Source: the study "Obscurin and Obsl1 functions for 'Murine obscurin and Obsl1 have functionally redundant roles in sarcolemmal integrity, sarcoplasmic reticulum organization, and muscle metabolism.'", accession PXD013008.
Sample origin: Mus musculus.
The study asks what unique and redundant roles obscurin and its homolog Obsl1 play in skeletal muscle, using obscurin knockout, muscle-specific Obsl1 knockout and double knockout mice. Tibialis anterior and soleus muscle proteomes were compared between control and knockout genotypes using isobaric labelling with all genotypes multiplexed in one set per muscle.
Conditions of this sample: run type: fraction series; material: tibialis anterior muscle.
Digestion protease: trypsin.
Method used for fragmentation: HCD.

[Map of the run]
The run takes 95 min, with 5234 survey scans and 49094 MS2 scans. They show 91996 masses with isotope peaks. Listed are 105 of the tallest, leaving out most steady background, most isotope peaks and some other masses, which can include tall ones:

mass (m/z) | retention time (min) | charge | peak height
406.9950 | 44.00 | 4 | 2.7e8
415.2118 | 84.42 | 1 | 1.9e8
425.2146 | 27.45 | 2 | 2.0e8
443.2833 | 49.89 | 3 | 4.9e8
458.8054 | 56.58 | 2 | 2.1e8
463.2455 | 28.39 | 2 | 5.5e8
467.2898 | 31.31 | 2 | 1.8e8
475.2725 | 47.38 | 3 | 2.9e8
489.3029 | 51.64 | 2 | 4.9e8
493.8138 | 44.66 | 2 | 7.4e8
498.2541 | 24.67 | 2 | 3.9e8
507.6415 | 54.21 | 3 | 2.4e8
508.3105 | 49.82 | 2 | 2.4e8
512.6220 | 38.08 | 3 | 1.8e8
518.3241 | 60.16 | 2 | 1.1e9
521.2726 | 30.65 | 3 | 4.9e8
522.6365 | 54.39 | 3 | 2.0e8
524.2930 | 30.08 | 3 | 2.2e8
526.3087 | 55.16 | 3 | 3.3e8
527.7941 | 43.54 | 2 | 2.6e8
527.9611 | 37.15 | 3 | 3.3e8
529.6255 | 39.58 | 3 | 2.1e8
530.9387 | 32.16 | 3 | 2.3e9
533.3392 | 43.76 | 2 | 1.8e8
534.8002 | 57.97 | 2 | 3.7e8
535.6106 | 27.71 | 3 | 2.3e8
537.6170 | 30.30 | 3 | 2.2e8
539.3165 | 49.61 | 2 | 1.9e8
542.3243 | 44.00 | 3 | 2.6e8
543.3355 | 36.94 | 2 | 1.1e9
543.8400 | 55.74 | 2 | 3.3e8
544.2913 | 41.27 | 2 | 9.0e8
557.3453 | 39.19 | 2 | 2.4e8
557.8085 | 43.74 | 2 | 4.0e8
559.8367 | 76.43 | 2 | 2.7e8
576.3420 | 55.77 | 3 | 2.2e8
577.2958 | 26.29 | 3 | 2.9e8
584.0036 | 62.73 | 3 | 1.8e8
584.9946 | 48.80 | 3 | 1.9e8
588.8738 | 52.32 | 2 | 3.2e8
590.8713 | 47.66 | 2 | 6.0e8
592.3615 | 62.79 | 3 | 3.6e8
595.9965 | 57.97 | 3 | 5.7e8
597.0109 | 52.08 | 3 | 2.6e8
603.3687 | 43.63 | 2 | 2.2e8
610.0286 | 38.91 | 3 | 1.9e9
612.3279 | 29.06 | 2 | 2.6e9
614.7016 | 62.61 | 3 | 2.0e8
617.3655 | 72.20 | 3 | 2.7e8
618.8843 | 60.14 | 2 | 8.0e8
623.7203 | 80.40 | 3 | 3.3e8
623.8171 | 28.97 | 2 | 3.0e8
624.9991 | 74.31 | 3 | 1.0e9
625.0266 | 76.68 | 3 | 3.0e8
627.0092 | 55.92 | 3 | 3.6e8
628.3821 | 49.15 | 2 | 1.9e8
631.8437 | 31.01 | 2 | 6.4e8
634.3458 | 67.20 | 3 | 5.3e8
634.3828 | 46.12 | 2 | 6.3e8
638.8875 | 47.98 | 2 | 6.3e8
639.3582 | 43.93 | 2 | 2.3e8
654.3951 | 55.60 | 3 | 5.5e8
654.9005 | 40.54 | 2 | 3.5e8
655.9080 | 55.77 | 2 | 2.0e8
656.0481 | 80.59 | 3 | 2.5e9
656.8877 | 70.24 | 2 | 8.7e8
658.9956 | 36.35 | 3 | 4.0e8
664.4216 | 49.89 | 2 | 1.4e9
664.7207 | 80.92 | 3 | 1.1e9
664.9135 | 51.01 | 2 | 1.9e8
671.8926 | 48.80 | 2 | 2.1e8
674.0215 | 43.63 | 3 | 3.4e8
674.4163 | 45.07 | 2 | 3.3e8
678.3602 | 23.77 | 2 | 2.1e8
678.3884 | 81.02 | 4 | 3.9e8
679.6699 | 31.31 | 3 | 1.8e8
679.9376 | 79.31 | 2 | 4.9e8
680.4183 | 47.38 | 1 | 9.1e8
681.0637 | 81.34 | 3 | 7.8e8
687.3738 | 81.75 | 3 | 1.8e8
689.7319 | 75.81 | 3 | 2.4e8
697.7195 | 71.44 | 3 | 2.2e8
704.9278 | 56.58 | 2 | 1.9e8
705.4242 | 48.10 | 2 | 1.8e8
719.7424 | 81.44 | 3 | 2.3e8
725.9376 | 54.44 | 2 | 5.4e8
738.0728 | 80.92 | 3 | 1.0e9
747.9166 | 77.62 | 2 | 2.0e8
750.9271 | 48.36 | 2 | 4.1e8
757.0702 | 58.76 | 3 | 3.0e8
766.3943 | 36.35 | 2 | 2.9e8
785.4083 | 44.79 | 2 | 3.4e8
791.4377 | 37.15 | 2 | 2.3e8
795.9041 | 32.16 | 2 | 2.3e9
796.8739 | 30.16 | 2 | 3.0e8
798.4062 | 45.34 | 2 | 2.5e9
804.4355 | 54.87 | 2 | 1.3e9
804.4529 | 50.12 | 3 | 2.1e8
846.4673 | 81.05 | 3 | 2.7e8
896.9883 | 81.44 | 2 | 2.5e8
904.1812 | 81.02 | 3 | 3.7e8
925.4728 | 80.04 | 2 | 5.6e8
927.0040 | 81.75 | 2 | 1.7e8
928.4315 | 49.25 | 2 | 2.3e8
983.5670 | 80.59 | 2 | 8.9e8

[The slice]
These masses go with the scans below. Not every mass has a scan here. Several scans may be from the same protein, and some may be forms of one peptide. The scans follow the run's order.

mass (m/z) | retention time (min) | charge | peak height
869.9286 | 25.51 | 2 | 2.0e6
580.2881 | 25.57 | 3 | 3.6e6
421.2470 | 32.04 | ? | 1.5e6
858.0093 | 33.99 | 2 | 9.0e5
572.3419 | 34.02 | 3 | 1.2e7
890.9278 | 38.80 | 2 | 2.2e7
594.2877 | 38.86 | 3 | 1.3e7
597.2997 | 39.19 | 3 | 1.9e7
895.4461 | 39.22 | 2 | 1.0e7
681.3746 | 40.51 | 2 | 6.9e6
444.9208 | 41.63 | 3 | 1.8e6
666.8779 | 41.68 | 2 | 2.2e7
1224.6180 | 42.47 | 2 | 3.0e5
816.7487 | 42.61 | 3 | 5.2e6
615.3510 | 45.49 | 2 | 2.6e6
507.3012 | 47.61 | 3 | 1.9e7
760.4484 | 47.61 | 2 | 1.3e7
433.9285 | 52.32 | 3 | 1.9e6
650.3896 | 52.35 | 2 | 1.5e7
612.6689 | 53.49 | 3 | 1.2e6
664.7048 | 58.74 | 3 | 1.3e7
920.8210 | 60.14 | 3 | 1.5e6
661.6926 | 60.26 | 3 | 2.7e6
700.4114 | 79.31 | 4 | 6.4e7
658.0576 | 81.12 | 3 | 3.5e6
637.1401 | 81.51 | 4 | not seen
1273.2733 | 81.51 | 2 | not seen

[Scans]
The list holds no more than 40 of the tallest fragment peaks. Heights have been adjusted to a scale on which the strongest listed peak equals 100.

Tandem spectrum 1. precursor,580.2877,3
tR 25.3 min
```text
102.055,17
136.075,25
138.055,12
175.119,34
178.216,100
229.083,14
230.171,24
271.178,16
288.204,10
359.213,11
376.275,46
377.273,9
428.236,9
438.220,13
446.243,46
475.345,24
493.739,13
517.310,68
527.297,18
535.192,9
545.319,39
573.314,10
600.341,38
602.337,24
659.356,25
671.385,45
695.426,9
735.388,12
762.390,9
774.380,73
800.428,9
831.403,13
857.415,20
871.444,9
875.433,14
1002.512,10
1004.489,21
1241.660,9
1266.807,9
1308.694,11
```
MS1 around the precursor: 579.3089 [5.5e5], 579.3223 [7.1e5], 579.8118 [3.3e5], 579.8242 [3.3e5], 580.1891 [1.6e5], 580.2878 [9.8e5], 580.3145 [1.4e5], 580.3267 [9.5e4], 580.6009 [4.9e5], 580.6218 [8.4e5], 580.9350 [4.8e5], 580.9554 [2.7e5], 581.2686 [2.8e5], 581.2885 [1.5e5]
Assigned peaks:
175.119: y1
288.204: y2
517.310: y5
735.388: y7
359.213: b1
446.243: b2
545.319: b3
602.337: b4
659.356: b5
774.380: b6
875.433: b7
271.178: y2-NH3
671.385: y7-CH4SO
800.428: y8-CH4SO
428.236: b2-H2O
527.297: b3-H2O
857.415: b7-H2O
102.055: imm(E)
230.171: cleaved tag
ID: [+229.1629]-ESVGGDTEAM[+15.9949]ASALR (99%)

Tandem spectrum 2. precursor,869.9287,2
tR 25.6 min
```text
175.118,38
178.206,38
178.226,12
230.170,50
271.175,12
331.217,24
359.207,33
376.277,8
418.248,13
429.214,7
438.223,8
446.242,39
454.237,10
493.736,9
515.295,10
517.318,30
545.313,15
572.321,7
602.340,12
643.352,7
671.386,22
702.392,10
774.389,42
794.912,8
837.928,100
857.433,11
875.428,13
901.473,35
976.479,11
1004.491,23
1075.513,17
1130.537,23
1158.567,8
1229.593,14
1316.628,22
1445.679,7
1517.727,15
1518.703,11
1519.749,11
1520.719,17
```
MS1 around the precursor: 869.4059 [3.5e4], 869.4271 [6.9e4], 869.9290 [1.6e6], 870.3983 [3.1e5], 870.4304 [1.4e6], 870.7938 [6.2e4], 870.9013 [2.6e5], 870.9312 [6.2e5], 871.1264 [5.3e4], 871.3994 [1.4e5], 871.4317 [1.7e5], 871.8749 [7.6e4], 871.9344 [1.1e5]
Same neutral mass as scan 1, in a different charge state and at about the same time. Recurring here: scan 1's b1, b2, b3, b4, b6, b7, y1 and y5.
Assigned peaks:
175.118: y1
517.318: y5
359.207: b1
446.242: b2
545.313: b3
602.340: b4
774.389: b6
875.428: b7
1004.491: b8
1075.513: b9
271.175: y2-NH3
671.386: y7-CH4SO
901.473: y9-CH4SO
1130.537: y12-CH4SO
857.433: b7-H2O
1229.593: b11-CH4SO
331.217: a1
418.248: a2
976.479: a8
837.928: precursor-CH4SO^2
230.170: cleaved tag
ID: [+229.1629]-ESVGGDTEAM[+15.9949]ASALR (99%)

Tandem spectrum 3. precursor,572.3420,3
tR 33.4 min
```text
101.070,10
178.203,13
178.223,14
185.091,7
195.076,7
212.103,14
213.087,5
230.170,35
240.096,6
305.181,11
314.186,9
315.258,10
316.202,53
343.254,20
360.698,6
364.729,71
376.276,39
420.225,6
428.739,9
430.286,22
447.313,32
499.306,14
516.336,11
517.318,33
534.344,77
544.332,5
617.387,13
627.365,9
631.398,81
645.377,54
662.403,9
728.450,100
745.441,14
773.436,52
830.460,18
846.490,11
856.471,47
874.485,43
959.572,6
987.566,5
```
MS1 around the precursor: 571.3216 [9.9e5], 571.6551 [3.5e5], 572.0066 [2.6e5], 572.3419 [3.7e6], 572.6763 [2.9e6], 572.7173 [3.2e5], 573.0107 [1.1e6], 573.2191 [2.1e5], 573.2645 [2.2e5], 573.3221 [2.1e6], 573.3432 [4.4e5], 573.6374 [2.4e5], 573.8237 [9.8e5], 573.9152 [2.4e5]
Assigned peaks:
376.276: y1
447.313: y2
534.344: y3
631.398: y4
316.202: y4^2
728.450: y5
364.729: y5^2
343.254: b1
430.286: b2
517.318: b3
645.377: b4
773.436: b5
874.485: b6
987.566: b7
516.336: y3-H2O
499.306: b3-H2O
627.365: b4-H2O
856.471: b6-H2O
315.258: a1
745.441: a5
846.490: a6
959.572: a7
185.091: internal-PS
101.070: imm(Q)
230.170: cleaved tag
ID: [+229.1629]-ISSQQTIPPSAK[+229.1629] (99%)

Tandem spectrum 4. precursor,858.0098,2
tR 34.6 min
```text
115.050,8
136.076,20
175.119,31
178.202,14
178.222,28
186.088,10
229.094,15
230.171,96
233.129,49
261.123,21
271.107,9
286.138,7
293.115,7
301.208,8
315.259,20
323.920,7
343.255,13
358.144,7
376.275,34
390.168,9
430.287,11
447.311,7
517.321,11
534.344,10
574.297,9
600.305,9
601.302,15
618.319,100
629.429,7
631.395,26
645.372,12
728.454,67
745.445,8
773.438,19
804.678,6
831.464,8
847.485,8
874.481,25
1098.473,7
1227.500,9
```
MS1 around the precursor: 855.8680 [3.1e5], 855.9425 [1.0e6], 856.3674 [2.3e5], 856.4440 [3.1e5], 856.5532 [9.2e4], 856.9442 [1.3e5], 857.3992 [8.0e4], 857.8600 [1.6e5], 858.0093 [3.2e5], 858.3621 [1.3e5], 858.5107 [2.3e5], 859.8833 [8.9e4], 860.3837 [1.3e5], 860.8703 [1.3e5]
Same neutral mass as scan 3, at another charge. The peaks in common include scan 3's b4, b5, b6, y1, y2, y3, y4 and y5.
Assigned peaks:
376.275: y1
447.311: y2
534.344: y3
631.395: y4
728.454: y5
343.255: b1
430.287: b2
517.321: b3
645.372: b4
773.438: b5
874.481: b6
315.259: a1
230.171: cleaved tag
ID: [+229.1629]-ISSQQTIPPSAK[+229.1629] (99%)

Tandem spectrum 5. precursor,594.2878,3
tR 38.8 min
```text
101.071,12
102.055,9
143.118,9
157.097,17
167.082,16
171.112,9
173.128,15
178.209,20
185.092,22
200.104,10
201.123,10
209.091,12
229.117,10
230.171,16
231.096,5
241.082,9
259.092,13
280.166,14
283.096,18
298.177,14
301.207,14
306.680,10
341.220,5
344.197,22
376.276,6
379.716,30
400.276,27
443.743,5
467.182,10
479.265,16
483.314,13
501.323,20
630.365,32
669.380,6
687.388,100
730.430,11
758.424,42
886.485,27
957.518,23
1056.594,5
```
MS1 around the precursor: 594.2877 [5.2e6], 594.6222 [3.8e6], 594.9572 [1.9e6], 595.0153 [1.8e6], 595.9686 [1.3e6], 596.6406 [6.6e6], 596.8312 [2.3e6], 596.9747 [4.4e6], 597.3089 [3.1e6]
Assigned peaks:
283.096: y2
467.182: y4
301.207: b1
400.276: b2
501.323: b3
630.365: b4
687.388: b5
758.424: b6
886.485: b7
957.518: b8
1056.594: b9
483.314: b3-H2O
669.380: b5-H2O
730.430: a6
143.118: internal-AV-CO
157.097: internal-PS-CO
167.082: internal-PS-H2O
171.112: internal-AV
173.128: internal-VT-CO
185.092: internal-PS
200.104: internal-AQ
201.123: internal-VT
229.117: internal-VE
231.096: internal-TE
241.082: internal-EE-H2O
259.092: internal-EE
280.166: internal-PSI-H2O
298.177: internal-PSI
101.071: imm(Q)
102.055: imm(E)
230.171: cleaved tag
ID: [+229.1629]-AVTEGAQAVEEPSIC[+47.9847] (75%)

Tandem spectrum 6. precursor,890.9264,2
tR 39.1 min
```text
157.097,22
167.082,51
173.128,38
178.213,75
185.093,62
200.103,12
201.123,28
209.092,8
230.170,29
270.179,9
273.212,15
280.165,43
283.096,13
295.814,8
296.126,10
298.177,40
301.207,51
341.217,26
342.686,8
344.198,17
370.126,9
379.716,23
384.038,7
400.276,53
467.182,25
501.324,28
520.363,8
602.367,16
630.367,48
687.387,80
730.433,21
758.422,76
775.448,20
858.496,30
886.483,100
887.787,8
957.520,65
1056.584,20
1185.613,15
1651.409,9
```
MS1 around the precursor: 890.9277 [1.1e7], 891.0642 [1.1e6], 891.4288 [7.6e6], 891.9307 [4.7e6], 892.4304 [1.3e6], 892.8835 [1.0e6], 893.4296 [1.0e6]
Assigned peaks:
283.096: y2
370.126: y3
467.182: y4
301.207: b1
400.276: b2
501.324: b3
630.367: b4
687.387: b5
758.422: b6
886.483: b7
957.520: b8
1056.584: b9
273.212: a1
602.367: a4
730.433: a6
157.097: internal-PS-CO
167.082: internal-PS-H2O
173.128: internal-VT-CO
185.093: internal-PS
200.103: internal-AQ
201.123: internal-VT
280.165: internal-PSI-H2O
298.177: internal-PSI
230.170: cleaved tag
ID: [+229.1629]-AVTEGAQAVEEPSIC[+47.9847] (75%)

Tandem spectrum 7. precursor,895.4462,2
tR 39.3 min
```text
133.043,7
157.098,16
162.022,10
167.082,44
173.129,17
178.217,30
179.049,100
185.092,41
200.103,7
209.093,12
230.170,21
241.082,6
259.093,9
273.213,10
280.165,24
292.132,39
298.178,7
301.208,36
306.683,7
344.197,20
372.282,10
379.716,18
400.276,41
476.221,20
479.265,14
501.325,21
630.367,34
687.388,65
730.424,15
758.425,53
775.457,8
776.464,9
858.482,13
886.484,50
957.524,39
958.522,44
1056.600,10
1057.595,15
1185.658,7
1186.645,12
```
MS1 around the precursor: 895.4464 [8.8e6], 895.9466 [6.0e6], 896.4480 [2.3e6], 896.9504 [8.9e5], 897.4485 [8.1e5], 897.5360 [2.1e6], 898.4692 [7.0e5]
Assigned peaks:
179.049: y1
292.132: y2
476.221: y4
301.208: b1
400.276: b2
501.325: b3
630.367: b4
687.388: b5
758.425: b6
886.484: b7
957.524: b8
273.213: a1
372.282: a2
157.098: internal-PS-CO
167.082: internal-PS-H2O
185.092: internal-PS
200.103: internal-AQ
241.082: internal-EE-H2O
259.093: internal-EE
280.165: internal-PSI-H2O
298.178: internal-PSI
133.043: imm(C(cam))
230.170: cleaved tag
958.522: b8+i
ID: [+229.1629]-AVTEGAQAVEEPSIC[+57.0215] (99%)

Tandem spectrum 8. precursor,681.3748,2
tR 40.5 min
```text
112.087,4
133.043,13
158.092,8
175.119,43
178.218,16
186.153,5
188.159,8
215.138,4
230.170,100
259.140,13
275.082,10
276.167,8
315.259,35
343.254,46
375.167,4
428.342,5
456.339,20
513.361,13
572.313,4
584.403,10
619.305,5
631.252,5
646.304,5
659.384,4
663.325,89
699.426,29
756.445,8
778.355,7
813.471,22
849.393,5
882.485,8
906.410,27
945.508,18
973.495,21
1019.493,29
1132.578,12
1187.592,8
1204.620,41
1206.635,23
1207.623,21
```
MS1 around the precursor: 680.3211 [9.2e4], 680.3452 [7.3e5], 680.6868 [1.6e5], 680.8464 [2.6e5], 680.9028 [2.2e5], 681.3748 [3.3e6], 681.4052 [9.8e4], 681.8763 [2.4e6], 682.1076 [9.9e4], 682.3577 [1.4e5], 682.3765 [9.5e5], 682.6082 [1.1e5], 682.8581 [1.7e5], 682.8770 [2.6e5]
Assigned peaks:
175.119: y1
276.167: y2
663.325: y6
778.355: y7
849.393: y8
906.410: y9
1019.493: y10
343.254: b1
456.339: b2
513.361: b3
584.403: b4
699.426: b5
756.445: b6
813.471: b7
973.495: b8
158.092: y1-NH3
259.140: y2-NH3
646.304: y6-NH3
315.259: a1
428.342: a2
945.508: a8
215.138: internal-IT
275.082: internal-GGC[+57.0215]
375.167: internal-C[+57.0215]IT
112.087: imm(R-NH3)
133.043: imm(C(cam))
230.170: cleaved tag
ID: [+229.1629]-LLGADGGC[+57.0215]ITR (99%)

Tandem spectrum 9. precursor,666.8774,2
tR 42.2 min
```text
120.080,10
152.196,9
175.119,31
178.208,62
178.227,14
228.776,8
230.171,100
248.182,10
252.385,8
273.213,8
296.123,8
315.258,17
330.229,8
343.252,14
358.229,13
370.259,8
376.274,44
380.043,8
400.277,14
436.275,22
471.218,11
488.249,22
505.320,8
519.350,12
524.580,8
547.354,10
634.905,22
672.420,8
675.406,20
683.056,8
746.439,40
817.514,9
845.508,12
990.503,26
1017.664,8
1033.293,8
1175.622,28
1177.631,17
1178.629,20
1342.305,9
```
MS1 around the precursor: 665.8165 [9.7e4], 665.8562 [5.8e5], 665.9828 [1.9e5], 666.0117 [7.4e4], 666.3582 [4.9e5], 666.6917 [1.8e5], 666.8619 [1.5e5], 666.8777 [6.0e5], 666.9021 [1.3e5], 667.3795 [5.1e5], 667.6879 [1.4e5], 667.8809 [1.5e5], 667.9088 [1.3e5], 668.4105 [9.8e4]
Assigned peaks:
175.119: y1
488.249: y4
990.503: y9
343.252: b1
400.277: b2
547.354: b3
675.406: b4
746.439: b5
845.508: b6
471.218: y4-NH3
315.258: a1
519.350: a3
817.514: a6
120.080: imm(F)
230.171: cleaved tag
ID: [+229.1629]-IGFQAVPSER (99%)

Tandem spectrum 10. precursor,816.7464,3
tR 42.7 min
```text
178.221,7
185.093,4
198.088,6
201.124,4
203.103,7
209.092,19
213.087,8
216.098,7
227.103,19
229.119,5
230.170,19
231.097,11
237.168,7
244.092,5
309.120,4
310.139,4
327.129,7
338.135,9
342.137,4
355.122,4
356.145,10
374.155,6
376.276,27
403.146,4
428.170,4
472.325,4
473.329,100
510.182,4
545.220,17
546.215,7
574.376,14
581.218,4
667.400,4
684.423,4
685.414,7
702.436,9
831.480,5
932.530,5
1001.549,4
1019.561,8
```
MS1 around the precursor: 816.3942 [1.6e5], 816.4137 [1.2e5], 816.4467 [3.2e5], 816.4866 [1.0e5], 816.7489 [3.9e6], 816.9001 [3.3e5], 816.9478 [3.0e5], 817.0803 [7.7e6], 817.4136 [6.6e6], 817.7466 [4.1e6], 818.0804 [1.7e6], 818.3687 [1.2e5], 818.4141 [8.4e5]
Assigned peaks:
376.276: y1
473.329: y2
237.168: y2^2
574.376: y3
702.436: y4
831.480: y5
932.530: y6
1019.561: y7
374.155: b3
545.220: b5
684.423: y4-H2O
685.414: y4-NH3
1001.549: y7-H2O
227.103: b2-H2O
356.145: b3-H2O
198.088: internal-SQ-H2O
201.124: internal-SL
203.103: internal-TE-CO
213.087: internal-TE-H2O
216.098: internal-SQ
229.119: internal-VE
231.097: internal-TE
244.092: internal-EN
230.170: cleaved tag
ID: [+42.0106]-TTENGAVELGSQSLSTEQTPK[+229.1629] (90%)

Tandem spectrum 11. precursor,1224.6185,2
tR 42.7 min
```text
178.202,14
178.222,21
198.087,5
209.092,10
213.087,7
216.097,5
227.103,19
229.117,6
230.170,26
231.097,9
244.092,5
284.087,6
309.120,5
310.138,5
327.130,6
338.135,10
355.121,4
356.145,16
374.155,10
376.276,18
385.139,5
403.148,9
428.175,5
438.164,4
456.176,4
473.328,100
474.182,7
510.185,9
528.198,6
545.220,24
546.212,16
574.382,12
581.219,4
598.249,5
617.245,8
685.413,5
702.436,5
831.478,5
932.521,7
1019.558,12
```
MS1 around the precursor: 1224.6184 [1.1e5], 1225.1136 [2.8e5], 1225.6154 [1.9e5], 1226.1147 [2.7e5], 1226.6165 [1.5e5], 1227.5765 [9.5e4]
The same neutral mass as scan 10, at another charge and at about the same time. Shared peaks include that scan's b5, y1, y2, y3, y4, y5, y6 and y7.
Assigned peaks:
376.276: y1
473.328: y2
574.382: y3
702.436: y4
831.478: y5
932.521: y6
1019.558: y7
374.155: b3
545.220: b5
685.413: y4-NH3
227.103: b2-H2O
356.145: b3-H2O
528.198: b5-NH3
598.249: b6-H2O
198.087: internal-SQ-H2O
213.087: internal-TE-H2O
216.097: internal-SQ
229.117: internal-VE
231.097: internal-TE
244.092: internal-EN
230.170: cleaved tag
ID: [+42.0106]-TTENGAVELGSQSLSTEQTPK[+229.1629] (90%)

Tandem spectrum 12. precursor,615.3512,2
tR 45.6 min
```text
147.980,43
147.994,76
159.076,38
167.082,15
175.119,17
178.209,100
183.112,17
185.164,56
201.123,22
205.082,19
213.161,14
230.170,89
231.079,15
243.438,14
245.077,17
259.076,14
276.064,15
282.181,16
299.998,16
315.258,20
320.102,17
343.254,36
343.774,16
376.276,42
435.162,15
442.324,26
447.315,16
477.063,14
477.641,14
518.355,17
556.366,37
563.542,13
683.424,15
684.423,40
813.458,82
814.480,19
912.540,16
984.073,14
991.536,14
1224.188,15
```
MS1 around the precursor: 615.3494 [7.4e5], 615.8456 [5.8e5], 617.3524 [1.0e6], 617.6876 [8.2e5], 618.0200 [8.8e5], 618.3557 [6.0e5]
Assigned peaks:
205.082: y2
343.254: b1
442.324: b2
556.366: b3
684.423: b4
813.458: b5
912.540: b6
315.258: a1
230.170: cleaved tag
ID: [+229.1629]-LVNQEVLAD (99%)

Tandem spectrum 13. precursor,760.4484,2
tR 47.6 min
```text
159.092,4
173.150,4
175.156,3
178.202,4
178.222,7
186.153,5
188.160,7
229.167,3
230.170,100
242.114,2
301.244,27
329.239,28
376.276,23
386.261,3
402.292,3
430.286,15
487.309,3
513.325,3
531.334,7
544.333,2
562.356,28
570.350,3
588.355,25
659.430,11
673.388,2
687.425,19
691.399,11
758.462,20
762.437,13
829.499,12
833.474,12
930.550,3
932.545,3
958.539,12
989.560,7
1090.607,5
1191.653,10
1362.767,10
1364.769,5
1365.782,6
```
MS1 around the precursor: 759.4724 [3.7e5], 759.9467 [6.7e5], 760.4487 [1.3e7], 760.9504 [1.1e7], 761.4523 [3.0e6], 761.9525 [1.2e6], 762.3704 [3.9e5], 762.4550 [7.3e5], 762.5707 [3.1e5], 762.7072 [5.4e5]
Assigned peaks:
376.276: y1
562.356: y2
691.399: y3
762.437: y4
833.474: y5
932.545: y6
989.560: y7
1090.607: y8
1191.653: y9
329.239: b1
430.286: b2
531.334: b3
588.355: b4
687.425: b5
758.462: b6
829.499: b7
958.539: b8
673.388: y3-H2O
513.325: b3-H2O
570.350: b4-H2O
301.244: a1
402.292: a2
659.430: a5
930.550: a8
159.092: imm(W)
230.170: cleaved tag
ID: [+229.1629]-VTTGVAAEWK[+229.1629] (99%)

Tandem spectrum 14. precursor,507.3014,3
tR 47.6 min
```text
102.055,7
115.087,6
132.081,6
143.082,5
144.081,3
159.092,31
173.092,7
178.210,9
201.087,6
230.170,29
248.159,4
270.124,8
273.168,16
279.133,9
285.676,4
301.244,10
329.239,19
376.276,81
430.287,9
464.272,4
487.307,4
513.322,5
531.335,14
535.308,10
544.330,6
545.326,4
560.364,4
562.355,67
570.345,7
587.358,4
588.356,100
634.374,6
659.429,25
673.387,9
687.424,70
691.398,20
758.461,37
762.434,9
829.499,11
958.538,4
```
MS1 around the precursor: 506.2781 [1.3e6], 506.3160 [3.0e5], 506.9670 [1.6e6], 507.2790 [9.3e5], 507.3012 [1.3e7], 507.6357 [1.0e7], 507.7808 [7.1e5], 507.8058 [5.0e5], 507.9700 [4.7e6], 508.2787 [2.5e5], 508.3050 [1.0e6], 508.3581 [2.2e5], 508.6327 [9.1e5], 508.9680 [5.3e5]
The same neutral mass as scan 13, at another charge and at about the same time. Shared peaks include scan 13's b5, b6, b7, b8, y1, y2, y3 and y4.
Assigned peaks:
376.276: y1
562.355: y2
691.398: y3
762.434: y4
329.239: b1
430.287: b2
531.335: b3
588.356: b4
687.424: b5
758.461: b6
829.499: b7
958.538: b8
545.326: y2-NH3
273.168: y2-NH3^2
673.387: y3-H2O
513.322: b3-H2O
570.345: b4-H2O
301.244: a1
560.364: a4
659.429: a5
115.087: internal-AA-CO
143.082: internal-AA
173.092: internal-AE-CO
201.087: internal-AE
102.055: imm(E)
159.092: imm(W)
230.170: cleaved tag
ID: [+229.1629]-VTTGVAAEWK[+229.1629] (99%)

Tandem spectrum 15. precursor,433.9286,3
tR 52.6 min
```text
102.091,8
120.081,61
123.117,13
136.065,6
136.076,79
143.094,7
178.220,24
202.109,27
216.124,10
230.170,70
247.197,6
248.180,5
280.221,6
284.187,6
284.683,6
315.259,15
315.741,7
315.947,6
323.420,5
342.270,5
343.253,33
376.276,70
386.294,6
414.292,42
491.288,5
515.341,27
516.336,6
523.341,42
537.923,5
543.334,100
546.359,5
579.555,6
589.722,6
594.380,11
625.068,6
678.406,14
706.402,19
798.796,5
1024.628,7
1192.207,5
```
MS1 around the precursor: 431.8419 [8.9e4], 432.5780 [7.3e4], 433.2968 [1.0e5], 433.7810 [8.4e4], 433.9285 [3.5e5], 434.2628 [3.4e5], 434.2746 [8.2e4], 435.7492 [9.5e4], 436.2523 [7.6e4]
Assigned peaks:
376.276: y1
523.341: y2
594.380: y3
343.253: b1
414.292: b2
543.334: b3
706.402: b4
315.259: a1
386.294: a2
515.341: a3
678.406: a4
120.081: imm(F)
136.076: imm(Y)
230.170: cleaved tag
ID: [+229.1629]-IAEYAFK[+229.1629] (99%)

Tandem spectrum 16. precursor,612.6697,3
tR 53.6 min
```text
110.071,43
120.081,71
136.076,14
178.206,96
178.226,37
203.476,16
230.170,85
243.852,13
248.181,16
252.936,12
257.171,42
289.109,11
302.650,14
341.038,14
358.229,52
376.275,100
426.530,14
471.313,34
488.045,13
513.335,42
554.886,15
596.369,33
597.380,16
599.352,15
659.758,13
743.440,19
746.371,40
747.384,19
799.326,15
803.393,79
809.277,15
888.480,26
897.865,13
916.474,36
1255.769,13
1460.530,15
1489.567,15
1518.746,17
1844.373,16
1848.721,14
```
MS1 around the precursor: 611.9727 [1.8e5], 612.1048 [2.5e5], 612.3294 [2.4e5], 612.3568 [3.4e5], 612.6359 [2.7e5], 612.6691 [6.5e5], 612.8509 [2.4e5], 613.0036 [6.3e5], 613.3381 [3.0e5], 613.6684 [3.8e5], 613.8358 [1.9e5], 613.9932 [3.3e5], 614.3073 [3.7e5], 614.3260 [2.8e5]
Assigned peaks:
376.275: y1
513.335: y2
257.171: y2^2
358.229: b1
471.313: b2
746.371: b4
803.393: b5
916.474: b6
596.369: y3-CH4SO
743.440: y4-CH4SO
888.480: a6
110.071: imm(H)
120.081: imm(F)
230.170: cleaved tag
ID: [+229.1629]-QIC[+57.0215]DGILFM[+15.9949]HK[+229.1629] (99%)

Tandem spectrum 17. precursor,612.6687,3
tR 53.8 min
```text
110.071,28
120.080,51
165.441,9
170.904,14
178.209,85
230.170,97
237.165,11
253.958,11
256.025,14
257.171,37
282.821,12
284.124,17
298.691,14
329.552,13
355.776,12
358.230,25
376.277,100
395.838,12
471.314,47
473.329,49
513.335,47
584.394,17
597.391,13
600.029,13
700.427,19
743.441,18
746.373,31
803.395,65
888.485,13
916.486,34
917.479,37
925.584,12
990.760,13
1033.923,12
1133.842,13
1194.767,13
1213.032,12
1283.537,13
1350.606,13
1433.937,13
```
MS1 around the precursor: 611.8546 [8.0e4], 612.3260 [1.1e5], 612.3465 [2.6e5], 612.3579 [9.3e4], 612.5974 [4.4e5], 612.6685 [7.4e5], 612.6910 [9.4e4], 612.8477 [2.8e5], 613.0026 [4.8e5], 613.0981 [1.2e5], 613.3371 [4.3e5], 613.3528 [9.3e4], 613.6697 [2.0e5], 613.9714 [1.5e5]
The same precursor as scan 16 and at about the same time. Shared peaks include that scan's b1, b2, b4, b5, b6, y1, y2 and y2^2.
Assigned peaks:
376.277: y1
513.335: y2
257.171: y2^2
358.230: b1
471.314: b2
746.373: b4
803.395: b5
916.486: b6
743.441: y4-CH4SO
888.485: a6
110.071: imm(H)
120.080: imm(F)
230.170: cleaved tag
ID: [+229.1629]-QIC[+57.0215]DGILFM[+15.9949]HK[+229.1629] (99%)

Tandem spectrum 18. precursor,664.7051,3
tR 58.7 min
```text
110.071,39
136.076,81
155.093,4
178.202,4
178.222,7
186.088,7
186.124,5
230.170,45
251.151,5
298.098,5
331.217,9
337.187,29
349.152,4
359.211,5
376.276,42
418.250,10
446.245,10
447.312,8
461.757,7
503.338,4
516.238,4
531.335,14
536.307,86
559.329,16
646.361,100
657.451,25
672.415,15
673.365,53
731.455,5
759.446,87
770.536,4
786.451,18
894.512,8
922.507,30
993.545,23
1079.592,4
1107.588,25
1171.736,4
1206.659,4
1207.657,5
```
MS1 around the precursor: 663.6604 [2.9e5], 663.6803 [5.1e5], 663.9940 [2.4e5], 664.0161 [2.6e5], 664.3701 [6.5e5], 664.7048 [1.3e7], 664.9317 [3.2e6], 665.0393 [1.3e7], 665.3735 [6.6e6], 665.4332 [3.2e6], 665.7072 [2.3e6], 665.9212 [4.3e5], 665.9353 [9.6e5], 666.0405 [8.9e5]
Assigned peaks:
376.276: y1
536.307: y2
673.365: y3
337.187: y3^2
786.451: y4
331.217: b1
418.250: b2
531.335: b3
646.361: b4
759.446: b5
922.507: b6
993.545: b7
1107.588: b8
1206.659: b9
503.338: a3
731.455: a5
894.512: a6
1079.592: a8
186.088: internal-AN
251.151: internal-IH
298.098: internal-HC[+57.0215]
349.152: internal-YAN
110.071: imm(H)
136.076: imm(Y)
230.170: cleaved tag
1207.657: b9+i
ID: [+229.1629]-TSLDLYANVIHC[+57.0215]K[+229.1629] (99%)
Probable co-eluting peptide: [+229.1629]-ESLLPIAK[+229.1629], 2+, precursor 664.93. Ions: b2 446.245, y2 447.312, b3 559.329, y4 657.451, b4 672.415, y5 770.536

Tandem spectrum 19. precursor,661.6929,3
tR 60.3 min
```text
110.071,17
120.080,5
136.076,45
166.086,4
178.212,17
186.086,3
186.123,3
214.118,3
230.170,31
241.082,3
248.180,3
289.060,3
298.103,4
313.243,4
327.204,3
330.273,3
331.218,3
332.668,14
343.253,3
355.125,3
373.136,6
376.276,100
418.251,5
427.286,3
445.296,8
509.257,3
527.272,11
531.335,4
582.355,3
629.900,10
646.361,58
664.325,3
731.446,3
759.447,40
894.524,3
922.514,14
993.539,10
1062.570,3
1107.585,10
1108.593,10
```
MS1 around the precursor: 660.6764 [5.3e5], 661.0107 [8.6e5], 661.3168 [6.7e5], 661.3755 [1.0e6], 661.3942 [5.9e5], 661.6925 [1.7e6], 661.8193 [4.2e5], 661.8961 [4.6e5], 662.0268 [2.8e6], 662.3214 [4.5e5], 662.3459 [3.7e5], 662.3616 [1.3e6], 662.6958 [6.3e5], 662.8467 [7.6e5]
Compared with scan 18, this peptide measures about 9.04 Da lighter. The peaks in common include that scan's b2, b3, b4, b5, b6, b7, b8 and y1. Shifted by that mass, divided by the ion's charge: scan 18's y2 to 527.272, y3 to 664.325, y3^2 to 332.668.
Assigned peaks:
376.276: y1
527.272: y2
664.325: y3
332.668: y3^2
331.218: b1
418.251: b2
531.335: b3
646.361: b4
759.447: b5
922.514: b6
993.539: b7
1107.585: b8
509.257: y2-H2O
731.446: a5
186.086: internal-AN
186.123: internal-NV-CO
214.118: internal-NV
289.060: internal-HC[+47.9847]
327.204: internal-NVI
110.071: imm(H)
136.076: imm(Y)
230.170: cleaved tag
1108.593: b8+i
ID: [+229.1629]-TSLDLYANVIHC[+47.9847]K[+229.1629] (90%)

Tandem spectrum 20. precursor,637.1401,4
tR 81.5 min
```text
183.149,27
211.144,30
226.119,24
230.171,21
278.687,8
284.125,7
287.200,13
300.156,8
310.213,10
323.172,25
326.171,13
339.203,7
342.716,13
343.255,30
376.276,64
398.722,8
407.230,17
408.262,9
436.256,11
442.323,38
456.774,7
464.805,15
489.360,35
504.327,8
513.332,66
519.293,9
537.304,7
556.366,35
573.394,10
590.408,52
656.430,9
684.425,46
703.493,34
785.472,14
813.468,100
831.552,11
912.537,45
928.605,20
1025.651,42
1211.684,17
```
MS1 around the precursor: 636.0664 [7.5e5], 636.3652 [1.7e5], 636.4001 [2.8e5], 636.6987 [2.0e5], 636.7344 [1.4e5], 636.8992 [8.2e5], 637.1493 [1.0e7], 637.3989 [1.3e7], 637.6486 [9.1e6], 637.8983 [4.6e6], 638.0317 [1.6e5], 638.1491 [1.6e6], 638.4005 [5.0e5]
Against scan 12, the neutral mass is about 1315.84 Da heavier. The peaks in common include scan 12's b1, b2, b3, b4, b5 and b6.
Assigned peaks:
376.276: y1
489.360: y2
590.408: y3
703.493: y4
831.552: y5
928.605: y6
464.805: y6^2
1025.651: y7
513.332: y7^2
343.255: b1
442.323: b2
556.366: b3
684.425: b4
813.468: b5
912.537: b6
1211.684: b9
504.327: y7-H2O^2
656.430: a4
785.472: a5
183.149: internal-PL-CO
211.144: internal-PL
226.119: internal-PQ
284.125: internal-ADP
300.156: internal-LAD
310.213: internal-PLV
323.172: internal-PPQ
326.171: internal-DPL
339.203: internal-PQL
436.256: internal-PPQL
537.304: internal-PPQLT
230.171: cleaved tag
ID: [+229.1629]-LVNQEVLADPLVPPQLTIK[+229.1629] (99%)

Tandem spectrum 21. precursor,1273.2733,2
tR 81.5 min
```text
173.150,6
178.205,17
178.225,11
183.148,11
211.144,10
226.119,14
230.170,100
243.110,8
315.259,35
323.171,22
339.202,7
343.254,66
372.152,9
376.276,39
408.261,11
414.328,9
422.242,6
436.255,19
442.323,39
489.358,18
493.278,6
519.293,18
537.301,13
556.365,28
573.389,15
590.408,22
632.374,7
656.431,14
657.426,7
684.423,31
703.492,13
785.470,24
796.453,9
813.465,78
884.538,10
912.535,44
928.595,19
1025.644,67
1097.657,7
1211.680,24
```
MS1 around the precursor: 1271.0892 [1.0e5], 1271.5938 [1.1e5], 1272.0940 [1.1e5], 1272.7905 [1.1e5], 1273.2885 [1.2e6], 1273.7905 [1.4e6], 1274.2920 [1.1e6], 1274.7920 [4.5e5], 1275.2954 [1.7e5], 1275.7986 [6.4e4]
Same neutral mass as scan 20, at another charge and at about the same time. Recurring here: scan 20's b5, b6, b9, y1, y2, y3, y4 and y6.
Assigned peaks:
376.276: y1
489.358: y2
590.408: y3
703.492: y4
928.595: y6
343.254: b1
442.323: b2
556.365: b3
684.423: b4
813.465: b5
912.535: b6
1211.680: b9
315.259: a1
414.328: a2
656.431: a4
785.470: a5
884.538: a6
183.148: internal-PL-CO
211.144: internal-PL
226.119: internal-PQ
243.110: internal-NQ
323.171: internal-PPQ
339.202: internal-PQL
372.152: internal-NQE
422.242: internal-VPPQ
436.255: internal-PPQL
537.301: internal-PPQLT
632.374: internal-PLVPPQ
230.170: cleaved tag
ID: [+229.1629]-LVNQEVLADPLVPPQLTIK[+229.1629] (99%)

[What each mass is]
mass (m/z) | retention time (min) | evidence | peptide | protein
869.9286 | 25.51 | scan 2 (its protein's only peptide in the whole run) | [+229.1629]-ESVGGDTEAM[+15.9949]ASALR | Mpi (rests on one peptide)
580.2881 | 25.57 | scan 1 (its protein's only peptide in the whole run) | [+229.1629]-ESVGGDTEAM[+15.9949]ASALR | Mpi (rests on one peptide)
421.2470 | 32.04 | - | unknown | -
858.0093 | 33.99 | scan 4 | [+229.1629]-ISSQQTIPPSAK[+229.1629] | Idh3g
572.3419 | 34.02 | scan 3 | [+229.1629]-ISSQQTIPPSAK[+229.1629] | Idh3g
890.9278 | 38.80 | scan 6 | [+229.1629]-AVTEGAQAVEEPSIC[+47.9847] (uncertain) | Ndufs1, if the peptide is right
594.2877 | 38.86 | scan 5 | [+229.1629]-AVTEGAQAVEEPSIC[+47.9847] (uncertain) | Ndufs1, if the peptide is right
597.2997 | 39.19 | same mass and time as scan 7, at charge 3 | [+229.1629]-AVTEGAQAVEEPSIC[+57.0215] | Ndufs1
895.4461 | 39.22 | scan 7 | [+229.1629]-AVTEGAQAVEEPSIC[+57.0215] | Ndufs1
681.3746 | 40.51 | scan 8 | [+229.1629]-LLGADGGC[+57.0215]ITR | Ndufs1
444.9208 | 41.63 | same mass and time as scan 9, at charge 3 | [+229.1629]-IGFQAVPSER | Mylk2
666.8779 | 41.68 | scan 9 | [+229.1629]-IGFQAVPSER | Mylk2
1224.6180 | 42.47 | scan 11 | [+42.0106]-TTENGAVELGSQSLSTEQTPK[+229.1629] | Mylk2
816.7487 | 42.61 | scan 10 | [+42.0106]-TTENGAVELGSQSLSTEQTPK[+229.1629] | Mylk2
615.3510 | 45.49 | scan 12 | [+229.1629]-LVNQEVLAD | Ndufs1
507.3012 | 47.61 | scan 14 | [+229.1629]-VTTGVAAEWK[+229.1629] | Ndufs1
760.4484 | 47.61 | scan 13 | [+229.1629]-VTTGVAAEWK[+229.1629] | Ndufs1
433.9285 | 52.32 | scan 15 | [+229.1629]-IAEYAFK[+229.1629] | Idh3g
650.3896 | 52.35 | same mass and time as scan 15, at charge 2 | [+229.1629]-IAEYAFK[+229.1629] | Idh3g
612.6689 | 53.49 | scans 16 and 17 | [+229.1629]-QIC[+57.0215]DGILFM[+15.9949]HK[+229.1629] | Mylk2
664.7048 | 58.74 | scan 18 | [+229.1629]-TSLDLYANVIHC[+57.0215]K[+229.1629] | Idh3g
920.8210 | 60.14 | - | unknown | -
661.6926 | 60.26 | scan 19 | [+229.1629]-TSLDLYANVIHC[+47.9847]K[+229.1629] | Idh3g
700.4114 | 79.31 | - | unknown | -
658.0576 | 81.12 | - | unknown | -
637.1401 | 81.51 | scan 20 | [+229.1629]-LVNQEVLADPLVPPQLTIK[+229.1629] | Ndufs1
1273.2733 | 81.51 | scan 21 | [+229.1629]-LVNQEVLADPLVPPQLTIK[+229.1629] | Ndufs1

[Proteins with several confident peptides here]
- Scans 3, 4, 15, 18 and 19: 3 peptides of Isocitrate dehydrogenase [NAD] subunit gamma 1, mitochondrial (Idh3g, P70404). These scans cover residues 39-50, 137-149 and 200-206 of its 393 residues.
- Scans 7, 8, 12, 13, 14, 20 and 21: 5 peptides of NADH-ubiquinone oxidoreductase 75 kDa subunit, mitochondrial (Ndufs1, Q91VD9). These scans cover residues 502-511, 547-557, 674-692 and 713-727 of its 727 residues. Scans 5 and 6 may belong here too.
- Scans 9, 10, 11, 16 and 17: 3 peptides of Myosin light chain kinase 2, skeletal/cardiac muscle (Mylk2, Q8VCR8). These scans cover residues 2-22, 245-254 and 406-416 of its 613 residues.